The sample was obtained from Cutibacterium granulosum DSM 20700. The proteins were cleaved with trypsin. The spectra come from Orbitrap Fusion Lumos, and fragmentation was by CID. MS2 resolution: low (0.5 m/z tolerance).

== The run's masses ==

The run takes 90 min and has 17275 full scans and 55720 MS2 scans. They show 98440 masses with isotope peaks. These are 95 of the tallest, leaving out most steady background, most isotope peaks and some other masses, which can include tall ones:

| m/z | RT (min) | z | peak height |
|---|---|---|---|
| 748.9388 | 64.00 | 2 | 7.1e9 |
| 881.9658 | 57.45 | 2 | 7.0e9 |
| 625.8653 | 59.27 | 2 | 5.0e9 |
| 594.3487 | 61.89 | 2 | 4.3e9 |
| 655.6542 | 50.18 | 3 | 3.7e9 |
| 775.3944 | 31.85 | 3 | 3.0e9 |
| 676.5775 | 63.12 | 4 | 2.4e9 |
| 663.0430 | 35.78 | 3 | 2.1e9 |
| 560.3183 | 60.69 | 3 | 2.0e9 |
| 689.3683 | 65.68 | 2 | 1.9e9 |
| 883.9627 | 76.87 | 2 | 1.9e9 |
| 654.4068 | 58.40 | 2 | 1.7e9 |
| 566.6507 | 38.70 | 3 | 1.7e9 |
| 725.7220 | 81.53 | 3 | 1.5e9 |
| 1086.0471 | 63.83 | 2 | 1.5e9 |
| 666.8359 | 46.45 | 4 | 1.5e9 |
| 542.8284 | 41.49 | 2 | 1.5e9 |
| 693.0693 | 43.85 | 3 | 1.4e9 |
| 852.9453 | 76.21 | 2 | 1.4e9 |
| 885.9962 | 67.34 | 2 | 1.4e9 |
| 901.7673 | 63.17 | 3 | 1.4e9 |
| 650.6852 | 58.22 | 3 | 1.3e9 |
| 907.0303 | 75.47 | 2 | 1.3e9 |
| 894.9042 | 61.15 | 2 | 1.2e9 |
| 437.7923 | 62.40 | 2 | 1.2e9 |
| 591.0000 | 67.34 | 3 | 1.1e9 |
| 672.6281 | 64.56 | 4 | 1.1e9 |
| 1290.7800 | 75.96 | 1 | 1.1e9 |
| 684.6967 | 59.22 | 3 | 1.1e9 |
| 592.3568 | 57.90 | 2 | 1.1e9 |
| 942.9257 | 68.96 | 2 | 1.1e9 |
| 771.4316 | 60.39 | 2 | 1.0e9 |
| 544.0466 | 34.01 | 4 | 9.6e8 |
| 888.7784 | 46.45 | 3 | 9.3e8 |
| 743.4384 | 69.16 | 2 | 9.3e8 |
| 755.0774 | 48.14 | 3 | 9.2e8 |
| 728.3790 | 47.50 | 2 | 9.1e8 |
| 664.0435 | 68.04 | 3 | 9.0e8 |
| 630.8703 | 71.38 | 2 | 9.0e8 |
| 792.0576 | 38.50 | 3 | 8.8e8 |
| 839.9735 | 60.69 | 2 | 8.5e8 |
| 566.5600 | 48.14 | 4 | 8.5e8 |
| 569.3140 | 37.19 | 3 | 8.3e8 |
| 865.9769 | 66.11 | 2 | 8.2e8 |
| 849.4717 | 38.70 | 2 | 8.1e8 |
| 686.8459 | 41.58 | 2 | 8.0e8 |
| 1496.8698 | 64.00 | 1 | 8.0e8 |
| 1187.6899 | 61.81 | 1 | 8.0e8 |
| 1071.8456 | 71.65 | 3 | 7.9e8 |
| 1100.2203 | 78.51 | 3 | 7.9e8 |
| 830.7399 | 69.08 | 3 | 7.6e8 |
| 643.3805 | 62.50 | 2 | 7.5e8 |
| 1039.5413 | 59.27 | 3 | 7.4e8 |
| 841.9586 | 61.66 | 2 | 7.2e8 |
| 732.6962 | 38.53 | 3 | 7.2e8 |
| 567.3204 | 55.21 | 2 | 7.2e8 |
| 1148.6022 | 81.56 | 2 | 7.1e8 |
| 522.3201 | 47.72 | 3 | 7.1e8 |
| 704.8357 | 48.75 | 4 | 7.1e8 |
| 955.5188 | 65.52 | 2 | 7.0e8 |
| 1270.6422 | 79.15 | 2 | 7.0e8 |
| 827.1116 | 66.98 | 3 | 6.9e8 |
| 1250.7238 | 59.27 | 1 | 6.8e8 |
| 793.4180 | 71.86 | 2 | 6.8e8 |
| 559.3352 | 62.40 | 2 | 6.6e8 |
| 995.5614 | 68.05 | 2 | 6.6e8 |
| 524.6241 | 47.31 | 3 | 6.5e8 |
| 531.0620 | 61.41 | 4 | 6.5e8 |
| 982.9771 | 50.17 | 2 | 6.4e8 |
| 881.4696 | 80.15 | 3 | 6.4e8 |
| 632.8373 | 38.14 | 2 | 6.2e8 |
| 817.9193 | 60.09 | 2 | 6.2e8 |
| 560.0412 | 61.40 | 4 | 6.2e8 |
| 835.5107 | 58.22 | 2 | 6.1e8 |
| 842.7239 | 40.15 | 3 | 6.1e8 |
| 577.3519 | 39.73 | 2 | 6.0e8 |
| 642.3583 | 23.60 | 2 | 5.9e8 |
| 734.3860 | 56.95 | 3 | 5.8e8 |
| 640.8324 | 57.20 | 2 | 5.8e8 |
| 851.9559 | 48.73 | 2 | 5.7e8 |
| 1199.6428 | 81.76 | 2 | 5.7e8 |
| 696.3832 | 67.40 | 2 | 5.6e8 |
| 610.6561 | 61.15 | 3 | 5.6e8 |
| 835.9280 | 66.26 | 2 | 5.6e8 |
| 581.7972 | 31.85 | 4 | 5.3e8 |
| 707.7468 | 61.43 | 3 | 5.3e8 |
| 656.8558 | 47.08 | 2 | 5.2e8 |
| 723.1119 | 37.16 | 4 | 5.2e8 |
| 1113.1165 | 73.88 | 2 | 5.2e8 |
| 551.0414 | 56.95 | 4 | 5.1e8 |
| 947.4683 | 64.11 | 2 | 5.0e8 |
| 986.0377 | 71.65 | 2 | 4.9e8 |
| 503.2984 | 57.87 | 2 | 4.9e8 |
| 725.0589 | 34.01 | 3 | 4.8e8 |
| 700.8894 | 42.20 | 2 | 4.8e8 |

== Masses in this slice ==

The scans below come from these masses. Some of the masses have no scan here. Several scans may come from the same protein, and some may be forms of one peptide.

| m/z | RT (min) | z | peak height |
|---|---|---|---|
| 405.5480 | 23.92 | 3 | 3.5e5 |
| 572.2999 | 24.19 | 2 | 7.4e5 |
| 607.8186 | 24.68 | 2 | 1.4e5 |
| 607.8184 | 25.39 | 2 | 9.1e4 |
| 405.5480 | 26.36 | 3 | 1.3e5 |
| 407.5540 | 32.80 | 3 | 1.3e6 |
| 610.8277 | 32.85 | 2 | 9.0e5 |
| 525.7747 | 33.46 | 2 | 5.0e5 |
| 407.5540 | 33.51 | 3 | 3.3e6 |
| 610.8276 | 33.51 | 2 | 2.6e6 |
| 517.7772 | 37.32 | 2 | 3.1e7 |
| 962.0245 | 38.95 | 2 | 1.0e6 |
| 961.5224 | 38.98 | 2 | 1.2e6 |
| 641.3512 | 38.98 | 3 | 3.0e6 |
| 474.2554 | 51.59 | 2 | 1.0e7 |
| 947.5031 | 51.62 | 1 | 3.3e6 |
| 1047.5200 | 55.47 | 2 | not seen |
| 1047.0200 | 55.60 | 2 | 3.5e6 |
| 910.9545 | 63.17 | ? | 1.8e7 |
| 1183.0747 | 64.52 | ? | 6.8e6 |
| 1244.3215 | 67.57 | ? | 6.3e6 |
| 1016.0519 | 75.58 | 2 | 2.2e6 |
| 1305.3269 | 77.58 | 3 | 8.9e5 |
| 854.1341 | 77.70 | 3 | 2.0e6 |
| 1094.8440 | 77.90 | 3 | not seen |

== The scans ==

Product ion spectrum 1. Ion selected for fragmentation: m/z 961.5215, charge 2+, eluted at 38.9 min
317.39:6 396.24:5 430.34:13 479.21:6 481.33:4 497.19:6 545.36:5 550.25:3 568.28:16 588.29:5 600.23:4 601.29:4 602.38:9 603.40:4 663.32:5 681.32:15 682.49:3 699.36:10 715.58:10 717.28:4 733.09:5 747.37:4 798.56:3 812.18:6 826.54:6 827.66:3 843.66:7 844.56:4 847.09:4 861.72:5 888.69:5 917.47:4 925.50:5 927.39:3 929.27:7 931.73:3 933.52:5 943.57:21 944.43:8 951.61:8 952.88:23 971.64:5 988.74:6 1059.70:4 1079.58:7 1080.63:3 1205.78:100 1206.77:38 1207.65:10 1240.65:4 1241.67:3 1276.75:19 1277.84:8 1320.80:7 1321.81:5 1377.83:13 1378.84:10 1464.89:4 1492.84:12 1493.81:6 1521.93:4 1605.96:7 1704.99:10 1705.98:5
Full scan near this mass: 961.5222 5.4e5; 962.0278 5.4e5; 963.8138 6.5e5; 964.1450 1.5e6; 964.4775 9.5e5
Match: LSVTGSTAPHQQLGDLVAK - 99%
From: Lipoprotein (L860_07315, A0A9X5LUA1)
Ion assignments: y3 317.39, y4 or a5 430.34, y6 602.38, b8-H2O 699.36, y7 715.58, y14^2 733.09, y16^2 812.18, y8-NH3 826.54, y8-NH3 13C 827.66, y8 843.66, y8 13C 844.56, y17^2 861.72, b10-H2O 933.52, b10 951.61, precursor-H2O^2 952.88, y9 971.64, b11 1079.58, b11 13C 1080.63, y11 1205.78, y11 13C 1206.77, y12 1276.75, y12 13C 1277.84, b13 1320.80, b13 13C 1321.81, y13 or b14 1377.83, y14 1464.89, b15 1492.84, b15 13C 1493.81, y15 1521.93, b17 1704.99, b17 13C 1705.98

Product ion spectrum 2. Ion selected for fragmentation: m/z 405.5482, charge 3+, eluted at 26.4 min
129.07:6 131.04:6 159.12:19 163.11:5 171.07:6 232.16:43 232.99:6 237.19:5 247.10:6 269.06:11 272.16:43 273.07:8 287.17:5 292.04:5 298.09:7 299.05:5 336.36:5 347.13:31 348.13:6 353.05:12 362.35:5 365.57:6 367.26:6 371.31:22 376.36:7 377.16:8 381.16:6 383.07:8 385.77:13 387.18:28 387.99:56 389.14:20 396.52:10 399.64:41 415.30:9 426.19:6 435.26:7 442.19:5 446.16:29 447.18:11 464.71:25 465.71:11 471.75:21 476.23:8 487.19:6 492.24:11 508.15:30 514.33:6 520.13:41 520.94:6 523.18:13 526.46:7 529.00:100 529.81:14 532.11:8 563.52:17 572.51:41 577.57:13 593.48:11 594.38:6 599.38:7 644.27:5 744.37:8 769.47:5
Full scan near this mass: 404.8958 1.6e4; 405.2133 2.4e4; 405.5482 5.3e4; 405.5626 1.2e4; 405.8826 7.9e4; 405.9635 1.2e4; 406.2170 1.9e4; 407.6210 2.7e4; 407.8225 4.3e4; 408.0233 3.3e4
Match: ASQVHVFVDGR - 99%
From: Cysteine desulfurase (sufC, U1FFP1)
Ion assignments: a2 131.04, b2 159.12, y2 232.16, b3-H2O 269.06, b3 287.17, y3 347.13, y9^3 353.05, precursor-H2O^3 399.64, y7^2 415.30, y4 446.16, y4 13C 447.18, y8^2 464.71, b9^2 492.24, b5 523.18, y9^2 529.00, y10^2 572.51, b7 769.47

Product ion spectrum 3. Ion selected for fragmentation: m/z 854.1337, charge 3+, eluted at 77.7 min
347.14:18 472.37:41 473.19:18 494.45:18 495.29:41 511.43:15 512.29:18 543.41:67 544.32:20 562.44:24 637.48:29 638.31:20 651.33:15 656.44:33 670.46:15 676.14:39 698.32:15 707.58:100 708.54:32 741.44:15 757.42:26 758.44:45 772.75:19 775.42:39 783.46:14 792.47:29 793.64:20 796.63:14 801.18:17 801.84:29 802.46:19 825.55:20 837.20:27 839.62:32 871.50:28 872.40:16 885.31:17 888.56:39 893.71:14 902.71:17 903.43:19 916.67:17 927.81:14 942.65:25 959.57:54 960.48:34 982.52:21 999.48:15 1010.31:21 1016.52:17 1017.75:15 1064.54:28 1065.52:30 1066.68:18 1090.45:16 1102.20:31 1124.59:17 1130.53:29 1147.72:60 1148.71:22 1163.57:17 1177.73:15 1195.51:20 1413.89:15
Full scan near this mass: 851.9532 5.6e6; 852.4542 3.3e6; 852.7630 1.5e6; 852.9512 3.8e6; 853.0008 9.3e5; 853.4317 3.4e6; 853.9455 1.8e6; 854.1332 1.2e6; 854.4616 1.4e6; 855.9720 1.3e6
Match: FATENLVLAGMPGSGTSGTLIALALR - 90%
From: DNA segregation ATPase FtsK/SpoIIIE (H641_09768, U1ETB5)
Ion assignments: y4 472.37, y4 13C 473.19, y5 543.41, y5 13C 544.32, b13^2 651.33, y6 656.44, y15^2 707.58, b7-H2O 757.42, b7-NH3 758.44, b7 775.42, y18^2 or b18-H2O^2 837.20, b8-NH3 871.50, b8-NH3 13C 872.40, b8 888.56, y19^2 893.71, b9 959.57, b9 13C 960.48, y21^2 or b10-NH3 999.48, b10 1016.52, b11 1147.72, b11 13C 1148.71, y15 1413.89

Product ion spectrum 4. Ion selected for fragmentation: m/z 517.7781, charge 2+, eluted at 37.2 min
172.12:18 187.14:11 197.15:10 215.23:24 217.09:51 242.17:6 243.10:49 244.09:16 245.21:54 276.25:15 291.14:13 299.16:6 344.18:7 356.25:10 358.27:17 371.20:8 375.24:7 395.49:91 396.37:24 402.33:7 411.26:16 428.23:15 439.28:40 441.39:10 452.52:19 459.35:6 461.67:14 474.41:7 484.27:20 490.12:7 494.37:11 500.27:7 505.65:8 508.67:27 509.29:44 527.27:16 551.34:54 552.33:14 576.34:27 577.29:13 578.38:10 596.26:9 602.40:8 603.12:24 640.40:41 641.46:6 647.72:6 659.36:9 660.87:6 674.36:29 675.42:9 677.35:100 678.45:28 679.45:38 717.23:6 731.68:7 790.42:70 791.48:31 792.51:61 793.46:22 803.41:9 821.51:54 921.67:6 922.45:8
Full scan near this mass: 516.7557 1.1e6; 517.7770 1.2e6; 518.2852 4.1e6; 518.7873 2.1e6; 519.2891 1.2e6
Match: MLITHYTR - 99%
From: Cysteine desulfurase (sufC, U1FFP1)
Ion assignments: a2 217.09, b2 245.21, y2 276.25, b3 358.27, y3 439.28, b4-H2O 441.39, y7^2 452.52, b4 459.35, precursor-H2O^2 508.67, y4 576.34, y4 13C 577.29, b5 596.26, y5-H2O 659.36, y5 677.35, y5 13C 678.45, y6 790.42, y6 13C 791.48

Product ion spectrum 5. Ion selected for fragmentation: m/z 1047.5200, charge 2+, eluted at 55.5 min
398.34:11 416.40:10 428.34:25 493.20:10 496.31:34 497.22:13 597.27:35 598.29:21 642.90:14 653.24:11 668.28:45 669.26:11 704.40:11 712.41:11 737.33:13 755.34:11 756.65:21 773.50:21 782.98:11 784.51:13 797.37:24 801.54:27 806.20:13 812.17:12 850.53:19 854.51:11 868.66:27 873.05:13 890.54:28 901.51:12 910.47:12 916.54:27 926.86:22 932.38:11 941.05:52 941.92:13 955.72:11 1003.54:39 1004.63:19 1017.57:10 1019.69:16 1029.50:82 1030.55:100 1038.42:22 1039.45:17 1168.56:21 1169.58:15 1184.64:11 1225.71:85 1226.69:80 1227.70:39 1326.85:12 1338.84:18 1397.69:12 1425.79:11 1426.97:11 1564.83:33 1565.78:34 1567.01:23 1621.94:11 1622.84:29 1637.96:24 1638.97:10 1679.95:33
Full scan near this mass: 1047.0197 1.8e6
Match: VITTGGPELGEELEATGYEK picked at isotope +1 - 99%
From: Cysteine desulfurase (sufC, U1FFP1)
Ion assignments: y4 496.31, y4 13C 497.22, y5 597.27, y6 668.28, y6 13C 669.26, b8-H2O 737.33, b8 755.34, y14^2 782.98, y7 797.37, b9-H2O 850.53, b9 868.66, y17^2 890.54, y8 910.47, y18^2 941.05, y10 1168.56, y10 13C 1169.58, y11 1225.71, y11 13C 1226.69, y12 1338.84, b14 1425.79, b14 13C 1426.97, y14 1564.83, y14 13C 1565.78, y15 1621.94

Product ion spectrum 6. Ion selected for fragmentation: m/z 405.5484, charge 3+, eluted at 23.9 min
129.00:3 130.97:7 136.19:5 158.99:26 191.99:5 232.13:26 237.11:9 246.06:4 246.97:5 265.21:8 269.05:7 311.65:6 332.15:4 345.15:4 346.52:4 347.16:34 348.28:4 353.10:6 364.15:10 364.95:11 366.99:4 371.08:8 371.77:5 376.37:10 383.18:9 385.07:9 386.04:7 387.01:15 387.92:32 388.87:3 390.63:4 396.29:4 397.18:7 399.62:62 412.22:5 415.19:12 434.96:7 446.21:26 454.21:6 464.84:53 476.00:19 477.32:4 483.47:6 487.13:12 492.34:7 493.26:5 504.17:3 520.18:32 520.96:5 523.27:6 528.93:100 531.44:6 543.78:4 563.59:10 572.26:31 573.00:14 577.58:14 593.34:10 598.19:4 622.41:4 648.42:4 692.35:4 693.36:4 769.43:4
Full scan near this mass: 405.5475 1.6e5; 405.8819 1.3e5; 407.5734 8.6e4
The same precursor as scan 2, but 3 min earlier. Recurring here: scan 2's b9^2, y2, y3, y4, y7^2, y8^2, y9^2 and y10^2.
Match: ASQVHVFVDGR - 99%
From: Cysteine desulfurase (sufC, U1FFP1)
Ion assignments: b2 158.99, y2 232.13, b6^2 311.65, y3 347.16, b7-H2O^2 376.37, b7^2 385.07, precursor-H2O^3 399.62, y7^2 415.19, y4 446.21, y8^2 464.84, b9^2 492.34, b5 523.27, y9^2 528.93, y10^2 572.26, y5 593.34, b6 622.41, y6 692.35, b7 769.43

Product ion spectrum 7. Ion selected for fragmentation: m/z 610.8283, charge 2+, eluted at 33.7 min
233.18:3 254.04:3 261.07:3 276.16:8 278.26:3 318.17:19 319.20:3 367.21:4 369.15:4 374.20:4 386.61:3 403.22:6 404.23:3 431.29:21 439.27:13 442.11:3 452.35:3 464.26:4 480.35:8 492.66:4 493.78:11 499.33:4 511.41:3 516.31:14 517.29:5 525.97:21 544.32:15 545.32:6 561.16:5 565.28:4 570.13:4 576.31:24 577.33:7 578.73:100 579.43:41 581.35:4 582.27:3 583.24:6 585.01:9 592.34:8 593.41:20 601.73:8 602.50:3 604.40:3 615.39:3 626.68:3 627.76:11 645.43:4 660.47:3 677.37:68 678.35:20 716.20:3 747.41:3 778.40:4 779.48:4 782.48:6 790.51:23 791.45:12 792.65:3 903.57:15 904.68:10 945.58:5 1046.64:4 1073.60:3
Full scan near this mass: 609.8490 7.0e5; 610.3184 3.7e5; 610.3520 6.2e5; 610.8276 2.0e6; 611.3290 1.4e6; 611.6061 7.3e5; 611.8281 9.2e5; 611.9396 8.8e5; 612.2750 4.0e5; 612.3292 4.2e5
Compared with scan 4, the neutral mass is about 186.10 Da heavier. The peaks in common include scan 4's y2, y3, y4, y5, y6 and y7^2. Shifted by that mass: scan 4's b2 to 431.29 (b4 here), b3 to 544.32 (b5 here), b4 to 645.43 (b6 here), b5 to 782.48 (b7 here).
Match: GLM(ox)LITHYTR - 99%
From: Cysteine desulfurase (sufC, U1FFP1)
Ion assignments: y2 276.16, b3 318.17, a4 403.22, b4 431.29, y3 439.27, y7^2 452.35, a5 516.31, y8^2 525.97, b5 544.32, b5 13C 545.32, y4 576.31, y4 13C 577.33, b6 645.43, y5 677.37, y5 13C 678.35, b7 782.48, y6 790.51, y6 13C 791.45, y7 903.57, y7 13C 904.68, b8 945.58, b9 1046.64

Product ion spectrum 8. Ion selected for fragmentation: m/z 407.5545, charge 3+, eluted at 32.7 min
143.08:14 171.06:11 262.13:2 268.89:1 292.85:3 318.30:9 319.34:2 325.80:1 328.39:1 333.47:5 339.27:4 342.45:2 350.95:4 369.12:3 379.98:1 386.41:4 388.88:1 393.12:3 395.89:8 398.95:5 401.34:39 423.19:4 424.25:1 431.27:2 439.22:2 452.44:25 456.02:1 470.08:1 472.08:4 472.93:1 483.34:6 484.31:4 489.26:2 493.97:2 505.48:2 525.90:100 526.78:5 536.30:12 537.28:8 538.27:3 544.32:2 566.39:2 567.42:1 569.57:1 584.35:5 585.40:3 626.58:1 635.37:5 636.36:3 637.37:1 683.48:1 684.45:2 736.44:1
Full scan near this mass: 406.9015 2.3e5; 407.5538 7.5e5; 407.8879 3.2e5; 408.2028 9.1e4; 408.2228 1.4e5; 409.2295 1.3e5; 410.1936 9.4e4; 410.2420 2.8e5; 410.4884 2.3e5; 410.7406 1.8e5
Same neutral mass as scan 7, in a different charge state. Shared peaks include that scan's b3, y7^2 and y8^2.
Match: GLM(ox)LITHYTR - 99%
From: Cysteine desulfurase (sufC, U1FFP1)
Ion assignments: a2 143.08, b2 171.06, b3 318.30, y5^2 339.27, y6^2 395.89, precursor-H2O^3 401.34, y7^2 452.44, y8^2 525.90

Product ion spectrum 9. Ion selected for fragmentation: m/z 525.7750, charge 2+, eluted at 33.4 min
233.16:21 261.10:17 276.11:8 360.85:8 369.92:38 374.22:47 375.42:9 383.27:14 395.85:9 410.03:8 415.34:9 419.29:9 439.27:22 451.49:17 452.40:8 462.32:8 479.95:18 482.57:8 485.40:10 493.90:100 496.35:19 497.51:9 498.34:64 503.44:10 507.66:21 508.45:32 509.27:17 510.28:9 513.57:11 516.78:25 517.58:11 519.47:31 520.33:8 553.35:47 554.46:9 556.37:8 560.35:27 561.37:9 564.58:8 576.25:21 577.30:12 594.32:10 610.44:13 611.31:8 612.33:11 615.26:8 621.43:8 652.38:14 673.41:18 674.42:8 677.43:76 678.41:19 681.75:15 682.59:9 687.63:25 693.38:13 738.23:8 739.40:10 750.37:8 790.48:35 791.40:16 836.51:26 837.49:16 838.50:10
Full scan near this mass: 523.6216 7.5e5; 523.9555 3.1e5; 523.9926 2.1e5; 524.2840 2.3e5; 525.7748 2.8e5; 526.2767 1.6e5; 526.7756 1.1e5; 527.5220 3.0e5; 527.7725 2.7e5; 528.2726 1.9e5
Against scan 4, this peptide measures about 15.99 Da heavier. Shared peaks include that scan's y2, y3, y4, y5 and y6. Shifted by that mass: scan 4's b2 to 261.10, b3 to 374.22, b5 to 612.33.
Match: M(ox)LITHYTR - 99%
From: Cysteine desulfurase (sufC, U1FFP1)
Ion assignments: a2 233.16, b2 261.10, y2 276.11, b3 374.22, b3 13C 375.42, y6^2 395.85, y3 439.27, precursor-H2O^2 516.78, y4 576.25, b5-H2O 594.32, b5 612.33, y5 677.43, y5 13C 678.41, y6 790.48, y6 13C 791.40

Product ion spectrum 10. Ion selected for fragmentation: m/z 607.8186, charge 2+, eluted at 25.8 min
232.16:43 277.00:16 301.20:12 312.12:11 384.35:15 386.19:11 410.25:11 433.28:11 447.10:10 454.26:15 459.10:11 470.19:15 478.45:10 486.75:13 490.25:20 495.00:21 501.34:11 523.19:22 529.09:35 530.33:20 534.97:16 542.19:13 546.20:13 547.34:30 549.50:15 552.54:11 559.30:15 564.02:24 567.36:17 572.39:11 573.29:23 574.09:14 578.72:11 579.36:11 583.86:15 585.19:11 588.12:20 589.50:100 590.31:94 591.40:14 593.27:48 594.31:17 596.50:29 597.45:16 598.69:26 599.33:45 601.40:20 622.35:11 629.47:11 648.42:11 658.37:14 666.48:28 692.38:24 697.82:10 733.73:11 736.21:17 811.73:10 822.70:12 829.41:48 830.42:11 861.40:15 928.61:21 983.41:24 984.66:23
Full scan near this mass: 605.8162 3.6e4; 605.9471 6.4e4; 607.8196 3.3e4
The same neutral mass as scan 2, in a different charge state. Shared peaks include scan 2's b5, y2, y9^2 and y10^2.
Match: ASQVHVFVDGR - 99%
From: Cysteine desulfurase (sufC, U1FFP1)
Ion assignments: y2 232.16, b4 386.19, b5 523.19, y9^2 529.09, y10^2 572.39, y5 593.27, y5 13C 594.31, b6 622.35, y6 692.38, y7 829.41, y7 13C 830.42, y8 928.61, b9 983.41

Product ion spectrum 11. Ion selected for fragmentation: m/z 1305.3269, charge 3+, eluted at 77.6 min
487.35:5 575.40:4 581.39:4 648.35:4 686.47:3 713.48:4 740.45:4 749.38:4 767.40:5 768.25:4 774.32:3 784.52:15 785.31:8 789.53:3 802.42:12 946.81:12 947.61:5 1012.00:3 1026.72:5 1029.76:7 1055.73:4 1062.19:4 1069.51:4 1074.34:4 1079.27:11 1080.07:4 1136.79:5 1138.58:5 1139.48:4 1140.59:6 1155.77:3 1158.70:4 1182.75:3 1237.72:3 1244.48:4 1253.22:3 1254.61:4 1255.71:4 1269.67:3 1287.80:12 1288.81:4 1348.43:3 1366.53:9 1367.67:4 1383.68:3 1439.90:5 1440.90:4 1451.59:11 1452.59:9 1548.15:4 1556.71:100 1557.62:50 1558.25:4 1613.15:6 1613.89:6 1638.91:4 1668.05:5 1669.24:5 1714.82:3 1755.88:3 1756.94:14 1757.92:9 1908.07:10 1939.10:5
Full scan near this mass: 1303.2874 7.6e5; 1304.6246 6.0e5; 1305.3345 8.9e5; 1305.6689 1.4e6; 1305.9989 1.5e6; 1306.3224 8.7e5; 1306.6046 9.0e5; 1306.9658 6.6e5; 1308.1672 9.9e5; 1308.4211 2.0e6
Match: GSETWQIPIGIN(deam)ETDLTPYTLEAFTGEHVLISGPAR - 85%
From: DNA segregation ATPase FtsK/SpoIIIE (H641_09768, U1ETB5)
Ion assignments: y5 487.35, y7 713.48, b7-H2O 784.52, b7 802.42, y19^2 1029.76, b10 1069.51, y21^2 1136.79, b11 1182.75, a12 1269.67, y25^2 1366.53, y13 1383.68, y27^2 1451.59, y29^2 1556.71, b16 1755.88

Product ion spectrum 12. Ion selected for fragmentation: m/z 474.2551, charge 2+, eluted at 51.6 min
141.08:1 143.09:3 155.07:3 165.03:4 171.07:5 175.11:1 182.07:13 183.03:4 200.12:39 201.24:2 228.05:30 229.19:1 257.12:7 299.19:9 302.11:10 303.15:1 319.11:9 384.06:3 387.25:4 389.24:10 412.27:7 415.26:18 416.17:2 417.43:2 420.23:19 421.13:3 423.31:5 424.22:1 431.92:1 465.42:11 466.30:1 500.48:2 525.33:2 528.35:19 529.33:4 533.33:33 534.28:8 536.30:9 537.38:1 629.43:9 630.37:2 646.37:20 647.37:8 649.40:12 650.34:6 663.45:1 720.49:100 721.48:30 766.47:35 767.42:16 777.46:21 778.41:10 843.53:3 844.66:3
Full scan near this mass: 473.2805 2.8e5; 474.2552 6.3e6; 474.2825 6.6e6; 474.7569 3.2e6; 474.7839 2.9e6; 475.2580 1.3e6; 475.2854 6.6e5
Match: GLMLITHY - 99%
From: Cysteine desulfurase (sufC, U1FFP1)
Ion assignments: a2 143.09, y1-NH3 165.03, b2 171.07, y1 182.07, b3 302.11, y2 319.11, a4 387.25, y6^2 389.24, b4 415.26, b4 13C 416.17, y3 420.23, y3 13C 421.13, precursor-H2O^2 465.42, b5 528.35, b5 13C 529.33, y4 533.33, y4 13C 534.28, b6 629.43, b6 13C 630.37, y5 646.37, y5 13C 647.37, b7 766.47, b7 13C 767.42, y6 777.46, y6 13C 778.41

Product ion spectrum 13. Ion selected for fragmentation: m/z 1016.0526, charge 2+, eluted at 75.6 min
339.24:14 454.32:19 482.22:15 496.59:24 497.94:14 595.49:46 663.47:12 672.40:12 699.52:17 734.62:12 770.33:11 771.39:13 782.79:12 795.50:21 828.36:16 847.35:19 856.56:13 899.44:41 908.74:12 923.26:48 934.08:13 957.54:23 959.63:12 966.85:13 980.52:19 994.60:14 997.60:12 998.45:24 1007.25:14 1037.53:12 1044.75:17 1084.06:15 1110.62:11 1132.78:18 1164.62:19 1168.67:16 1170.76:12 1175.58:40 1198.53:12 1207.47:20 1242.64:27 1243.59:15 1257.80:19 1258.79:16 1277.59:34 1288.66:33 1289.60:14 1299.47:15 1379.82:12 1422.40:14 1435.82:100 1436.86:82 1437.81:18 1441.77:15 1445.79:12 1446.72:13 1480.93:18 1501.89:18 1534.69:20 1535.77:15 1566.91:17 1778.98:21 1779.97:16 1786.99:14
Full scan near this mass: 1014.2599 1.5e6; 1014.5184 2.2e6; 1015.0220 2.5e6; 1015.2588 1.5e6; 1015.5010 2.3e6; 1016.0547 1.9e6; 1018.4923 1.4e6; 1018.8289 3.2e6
Match: LGVLLVPDTDYDGDLLGVR picked at isotope +1 - 35%
From: DNA segregation ATPase FtsK/SpoIIIE (H641_09768, U1ETB5), if the peptide is right
Ion assignments: b5 496.59, b6 595.49, y6 672.40, b9 908.74, b11-H2O 1168.67, y13 1435.82, y13 13C 1436.86, y14 1534.69, y14 13C 1535.77

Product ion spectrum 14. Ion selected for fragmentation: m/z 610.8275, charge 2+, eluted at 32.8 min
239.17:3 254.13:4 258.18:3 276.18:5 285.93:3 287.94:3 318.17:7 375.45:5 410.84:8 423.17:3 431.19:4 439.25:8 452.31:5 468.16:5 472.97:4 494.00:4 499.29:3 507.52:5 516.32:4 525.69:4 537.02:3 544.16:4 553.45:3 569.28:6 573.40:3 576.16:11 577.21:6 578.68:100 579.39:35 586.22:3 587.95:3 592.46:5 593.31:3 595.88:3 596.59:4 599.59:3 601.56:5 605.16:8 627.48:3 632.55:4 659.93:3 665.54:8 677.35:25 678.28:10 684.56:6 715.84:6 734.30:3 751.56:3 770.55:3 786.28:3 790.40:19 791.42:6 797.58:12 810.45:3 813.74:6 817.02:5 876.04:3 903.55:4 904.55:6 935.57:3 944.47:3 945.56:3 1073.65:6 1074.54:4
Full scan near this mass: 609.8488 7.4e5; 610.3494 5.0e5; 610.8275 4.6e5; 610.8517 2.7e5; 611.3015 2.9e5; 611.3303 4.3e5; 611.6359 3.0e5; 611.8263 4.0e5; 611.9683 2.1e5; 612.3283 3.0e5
The same precursor as scan 7. Recurring here: scan 7's b3, b4, y2, y3, y4, y5, y6 and y7.
Match: GLM(ox)LITHYTR - 99%
From: Cysteine desulfurase (sufC, U1FFP1)
Ion assignments: y2-H2O 258.18, y2 276.18, b3 318.17, b4 431.19, y3 439.25, a5 516.32, y4 576.16, y5 677.35, y5 13C 678.28, y6 790.40, y6 13C 791.42, y7 903.55

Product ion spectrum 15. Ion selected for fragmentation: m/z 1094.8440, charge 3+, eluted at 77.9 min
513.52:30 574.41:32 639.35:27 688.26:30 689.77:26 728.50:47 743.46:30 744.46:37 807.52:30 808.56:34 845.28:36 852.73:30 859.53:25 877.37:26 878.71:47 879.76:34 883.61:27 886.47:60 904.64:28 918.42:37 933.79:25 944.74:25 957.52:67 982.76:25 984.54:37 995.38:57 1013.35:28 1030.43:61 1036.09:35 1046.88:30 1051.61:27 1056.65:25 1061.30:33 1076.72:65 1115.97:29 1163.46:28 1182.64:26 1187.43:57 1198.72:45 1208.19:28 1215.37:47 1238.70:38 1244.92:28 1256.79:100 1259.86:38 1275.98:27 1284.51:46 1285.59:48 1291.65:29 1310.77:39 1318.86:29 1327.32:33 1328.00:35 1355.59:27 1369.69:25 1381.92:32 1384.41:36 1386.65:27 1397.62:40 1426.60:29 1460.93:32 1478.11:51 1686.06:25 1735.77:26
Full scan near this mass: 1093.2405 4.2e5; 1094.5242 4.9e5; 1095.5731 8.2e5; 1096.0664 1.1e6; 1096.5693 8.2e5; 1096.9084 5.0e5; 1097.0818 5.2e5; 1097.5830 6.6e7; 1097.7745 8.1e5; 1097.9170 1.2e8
Match: unknown

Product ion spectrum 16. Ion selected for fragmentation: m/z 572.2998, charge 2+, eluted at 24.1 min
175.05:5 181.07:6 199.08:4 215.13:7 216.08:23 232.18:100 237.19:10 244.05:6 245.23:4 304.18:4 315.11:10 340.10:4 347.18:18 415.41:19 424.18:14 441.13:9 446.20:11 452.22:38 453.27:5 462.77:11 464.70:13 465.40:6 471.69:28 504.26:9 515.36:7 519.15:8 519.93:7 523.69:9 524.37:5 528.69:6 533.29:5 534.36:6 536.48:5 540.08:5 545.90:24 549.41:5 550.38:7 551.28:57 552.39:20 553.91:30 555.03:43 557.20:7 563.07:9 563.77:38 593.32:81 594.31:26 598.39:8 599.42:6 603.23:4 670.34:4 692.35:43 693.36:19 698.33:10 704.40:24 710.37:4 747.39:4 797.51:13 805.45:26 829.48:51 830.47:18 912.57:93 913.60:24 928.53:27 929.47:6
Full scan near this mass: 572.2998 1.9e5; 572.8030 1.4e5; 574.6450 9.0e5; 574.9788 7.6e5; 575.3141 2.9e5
Relative to scan 10, the neutral mass is about 71.04 Da lighter. The peaks in common include scan 10's y2, y5, y6, y7 and y8. Moved by the same mass: scan 10's b4 to 315.11 (b3 here), b5 to 452.22 (b4 here), b6 to 551.28 (b5 here), b9 to 912.57 (b8 here).
Match: SQVHVFVDGR - 99%
From: Cysteine desulfurase (sufC, U1FFP1)
Ion assignments: y1 175.05, b2-NH3 199.08, y2-NH3 215.13, b2 216.08, y2 232.18, b3 315.11, y3 347.18, y7^2 415.41, a4 424.18, y4 446.20, b4 452.22, b4 13C 453.27, y8^2 464.70, b5-H2O 533.29, b5-NH3 534.36, b5 551.28, b5 13C 552.39, precursor-H2O^2 563.77, y5 593.32, y5 13C 594.31, a6 670.34, y6 692.35, y6 13C 693.36, b6 698.33, b7 797.51, y7 829.48, y7 13C 830.47, b8 912.57, b8 13C 913.60, y8 928.53, y8 13C 929.47

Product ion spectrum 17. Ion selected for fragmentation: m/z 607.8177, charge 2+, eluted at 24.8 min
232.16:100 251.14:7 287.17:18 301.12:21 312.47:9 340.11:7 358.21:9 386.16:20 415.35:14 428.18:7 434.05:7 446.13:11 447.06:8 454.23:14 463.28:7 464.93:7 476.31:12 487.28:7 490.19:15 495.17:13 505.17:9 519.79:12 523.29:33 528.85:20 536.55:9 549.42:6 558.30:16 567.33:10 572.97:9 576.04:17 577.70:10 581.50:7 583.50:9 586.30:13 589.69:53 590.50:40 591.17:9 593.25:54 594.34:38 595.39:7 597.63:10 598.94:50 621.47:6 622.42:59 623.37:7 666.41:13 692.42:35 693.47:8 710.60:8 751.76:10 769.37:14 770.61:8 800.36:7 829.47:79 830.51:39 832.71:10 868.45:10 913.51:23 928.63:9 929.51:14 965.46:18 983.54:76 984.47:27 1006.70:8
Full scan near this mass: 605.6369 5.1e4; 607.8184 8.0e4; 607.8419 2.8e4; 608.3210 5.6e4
The same precursor as scan 10. Recurring here: scan 10's b6, b9, y2, y5, y6, y7, y8 and y9^2.
Match: ASQVHVFVDGR - 99%
From: Cysteine desulfurase (sufC, U1FFP1)
Ion assignments: y2 232.16, b3 287.17, a4 358.21, b4 386.16, y7^2 415.35, y4-H2O 428.18, y4 446.13, y8^2 464.93, b5 523.29, y9^2 528.85, y5 593.25, precursor-H2O^2 598.94, b6 622.42, b6 13C 623.37, y6 692.42, y6 13C 693.47, b7 769.37, y7 829.47, y7 13C 830.51, b8 868.45, y8 928.63, b9-H2O 965.46, b9 983.54, b9 13C 984.47

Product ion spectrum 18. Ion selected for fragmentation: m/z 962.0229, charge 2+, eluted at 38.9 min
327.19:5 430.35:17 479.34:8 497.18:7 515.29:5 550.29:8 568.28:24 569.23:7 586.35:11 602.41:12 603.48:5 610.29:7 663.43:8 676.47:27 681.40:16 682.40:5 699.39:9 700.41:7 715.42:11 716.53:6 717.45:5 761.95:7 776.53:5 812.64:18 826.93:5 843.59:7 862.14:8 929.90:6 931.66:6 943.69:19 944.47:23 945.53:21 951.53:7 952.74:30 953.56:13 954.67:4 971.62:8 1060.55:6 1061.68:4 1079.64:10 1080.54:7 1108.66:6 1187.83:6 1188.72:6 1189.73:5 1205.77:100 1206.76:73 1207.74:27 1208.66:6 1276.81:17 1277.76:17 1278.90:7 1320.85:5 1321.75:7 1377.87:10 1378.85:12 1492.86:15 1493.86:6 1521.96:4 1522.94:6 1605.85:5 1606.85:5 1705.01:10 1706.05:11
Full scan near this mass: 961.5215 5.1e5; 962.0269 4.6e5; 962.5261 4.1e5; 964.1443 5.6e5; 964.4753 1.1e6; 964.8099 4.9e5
Match: LSVTGSTAPHQQLGDLVAK picked at isotope +1 - 98%
From: Lipoprotein (L860_07315, A0A9X5LUA1)
Ion assignments: y4 430.35, y6 602.41, b8-H2O 699.39, y7 715.42, y7 13C 716.53, b8 717.45, y8 843.59, b10 951.53, precursor-H2O^2 952.74, y9 971.62, b11 1079.64, b11 13C 1080.54, y10 1108.66, y11-H2O 1187.83, y11-NH3 1188.72, y11 1205.77, y11 13C 1206.76, b12 1207.74, b12 13C 1208.66, y12 1276.81, y12 13C 1277.76, b13 1320.85, y13 1377.87, b15 1492.86, b15 13C 1493.86, y15 1521.96, b17 1705.01, b17 13C 1706.05

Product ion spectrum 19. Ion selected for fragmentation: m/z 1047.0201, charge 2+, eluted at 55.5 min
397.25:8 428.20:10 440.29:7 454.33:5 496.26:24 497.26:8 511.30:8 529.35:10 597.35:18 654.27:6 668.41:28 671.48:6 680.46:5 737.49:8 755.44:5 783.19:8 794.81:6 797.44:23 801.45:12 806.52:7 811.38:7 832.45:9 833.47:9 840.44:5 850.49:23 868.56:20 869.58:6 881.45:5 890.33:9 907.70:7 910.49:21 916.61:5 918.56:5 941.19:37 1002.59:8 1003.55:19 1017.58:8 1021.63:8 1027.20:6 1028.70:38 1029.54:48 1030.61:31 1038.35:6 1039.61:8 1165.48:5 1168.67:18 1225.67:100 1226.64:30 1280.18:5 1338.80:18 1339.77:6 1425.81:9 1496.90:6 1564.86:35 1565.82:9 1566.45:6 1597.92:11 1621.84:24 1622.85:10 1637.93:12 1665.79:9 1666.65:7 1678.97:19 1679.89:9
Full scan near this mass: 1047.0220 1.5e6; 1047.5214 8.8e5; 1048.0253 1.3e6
Match: VITTGGPELGEELEATGYEK - 99%
From: Cysteine desulfurase (sufC, U1FFP1)
Ion assignments: b4-H2O 397.25, b5-H2O 454.33, y4 496.26, y4 13C 497.26, b6-H2O 511.30, b6 529.35, y5 597.35, y6 668.41, b8-H2O 737.49, b8 755.44, y14^2 783.19, y7 797.44, y15^2 811.38, b9-H2O 850.49, b9 868.56, b9 13C 869.58, y17-H2O^2 881.45, b10-H2O 907.70, y8 910.49, y18^2 941.19, y9-H2O 1021.63, y9 1039.61, y10 1168.67, y11 1225.67, y11 13C 1226.64, y12 1338.80, y12 13C 1339.77, b14 1425.81, b15 1496.90, y14 1564.86, y14 13C 1565.82, b16 1597.92, y15 1621.84, y15 13C 1622.85, y16 1678.97, y16 13C 1679.89

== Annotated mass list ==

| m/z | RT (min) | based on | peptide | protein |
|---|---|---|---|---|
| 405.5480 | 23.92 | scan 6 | ASQVHVFVDGR | sufC |
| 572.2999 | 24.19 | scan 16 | SQVHVFVDGR | sufC |
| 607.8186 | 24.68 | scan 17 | ASQVHVFVDGR | sufC |
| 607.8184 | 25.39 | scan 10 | ASQVHVFVDGR | sufC |
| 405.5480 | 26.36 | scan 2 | ASQVHVFVDGR | sufC |
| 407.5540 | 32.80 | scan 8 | GLM(ox)LITHYTR | sufC |
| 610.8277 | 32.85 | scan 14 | GLM(ox)LITHYTR | sufC |
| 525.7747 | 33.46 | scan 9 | M(ox)LITHYTR | sufC |
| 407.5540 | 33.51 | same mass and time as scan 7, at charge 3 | GLM(ox)LITHYTR | sufC |
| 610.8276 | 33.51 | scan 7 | GLM(ox)LITHYTR | sufC |
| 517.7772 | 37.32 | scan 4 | MLITHYTR | sufC |
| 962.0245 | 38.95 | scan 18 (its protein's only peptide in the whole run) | LSVTGSTAPHQQLGDLVAK picked at isotope +1 | Lipoprotein (A0A9X5LUA1) (rests on one peptide) |
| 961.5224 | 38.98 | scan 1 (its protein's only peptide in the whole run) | LSVTGSTAPHQQLGDLVAK | Lipoprotein (A0A9X5LUA1) (rests on one peptide) |
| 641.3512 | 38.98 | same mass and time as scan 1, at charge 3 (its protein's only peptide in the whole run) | LSVTGSTAPHQQLGDLVAK | Lipoprotein (A0A9X5LUA1) (rests on one peptide) |
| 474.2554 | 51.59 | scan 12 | GLMLITHY | sufC |
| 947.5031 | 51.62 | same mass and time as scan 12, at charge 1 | GLMLITHY | sufC |
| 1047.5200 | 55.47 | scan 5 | VITTGGPELGEELEATGYEK picked at isotope +1 | sufC |
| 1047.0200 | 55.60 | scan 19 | VITTGGPELGEELEATGYEK | sufC |
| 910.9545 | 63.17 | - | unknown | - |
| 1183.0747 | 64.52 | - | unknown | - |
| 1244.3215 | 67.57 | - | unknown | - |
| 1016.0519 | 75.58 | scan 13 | LGVLLVPDTDYDGDLLGVR picked at isotope +1 (only a guess) | DNA segregation ATPase FtsK/SpoIIIE (U1ETB5), if the peptide is right |
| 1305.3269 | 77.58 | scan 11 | GSETWQIPIGIN(deam)ETDLTPYTLEAFTGEHVLISGPAR | DNA segregation ATPase FtsK/SpoIIIE (U1ETB5) |
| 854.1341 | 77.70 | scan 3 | FATENLVLAGMPGSGTSGTLIALALR | DNA segregation ATPase FtsK/SpoIIIE (U1ETB5) |
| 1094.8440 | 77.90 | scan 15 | unknown | - |

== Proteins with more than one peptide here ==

- Scans 2, 4, 5, 6, 7, 8, 9, 10, 12, 14, 16, 17 and 19: 6 peptides of Cysteine desulfurase (sufC, U1FFP1). These scans cover residues 200-209 and 216-246 of its 255 residues.
- Scans 3 and 11: 2 peptides of DNA segregation ATPase FtsK/SpoIIIE (H641_09768, U1ETB5). These scans cover residues 378-403 and 618-653 of its 822 residues. Scan 13 may belong here too.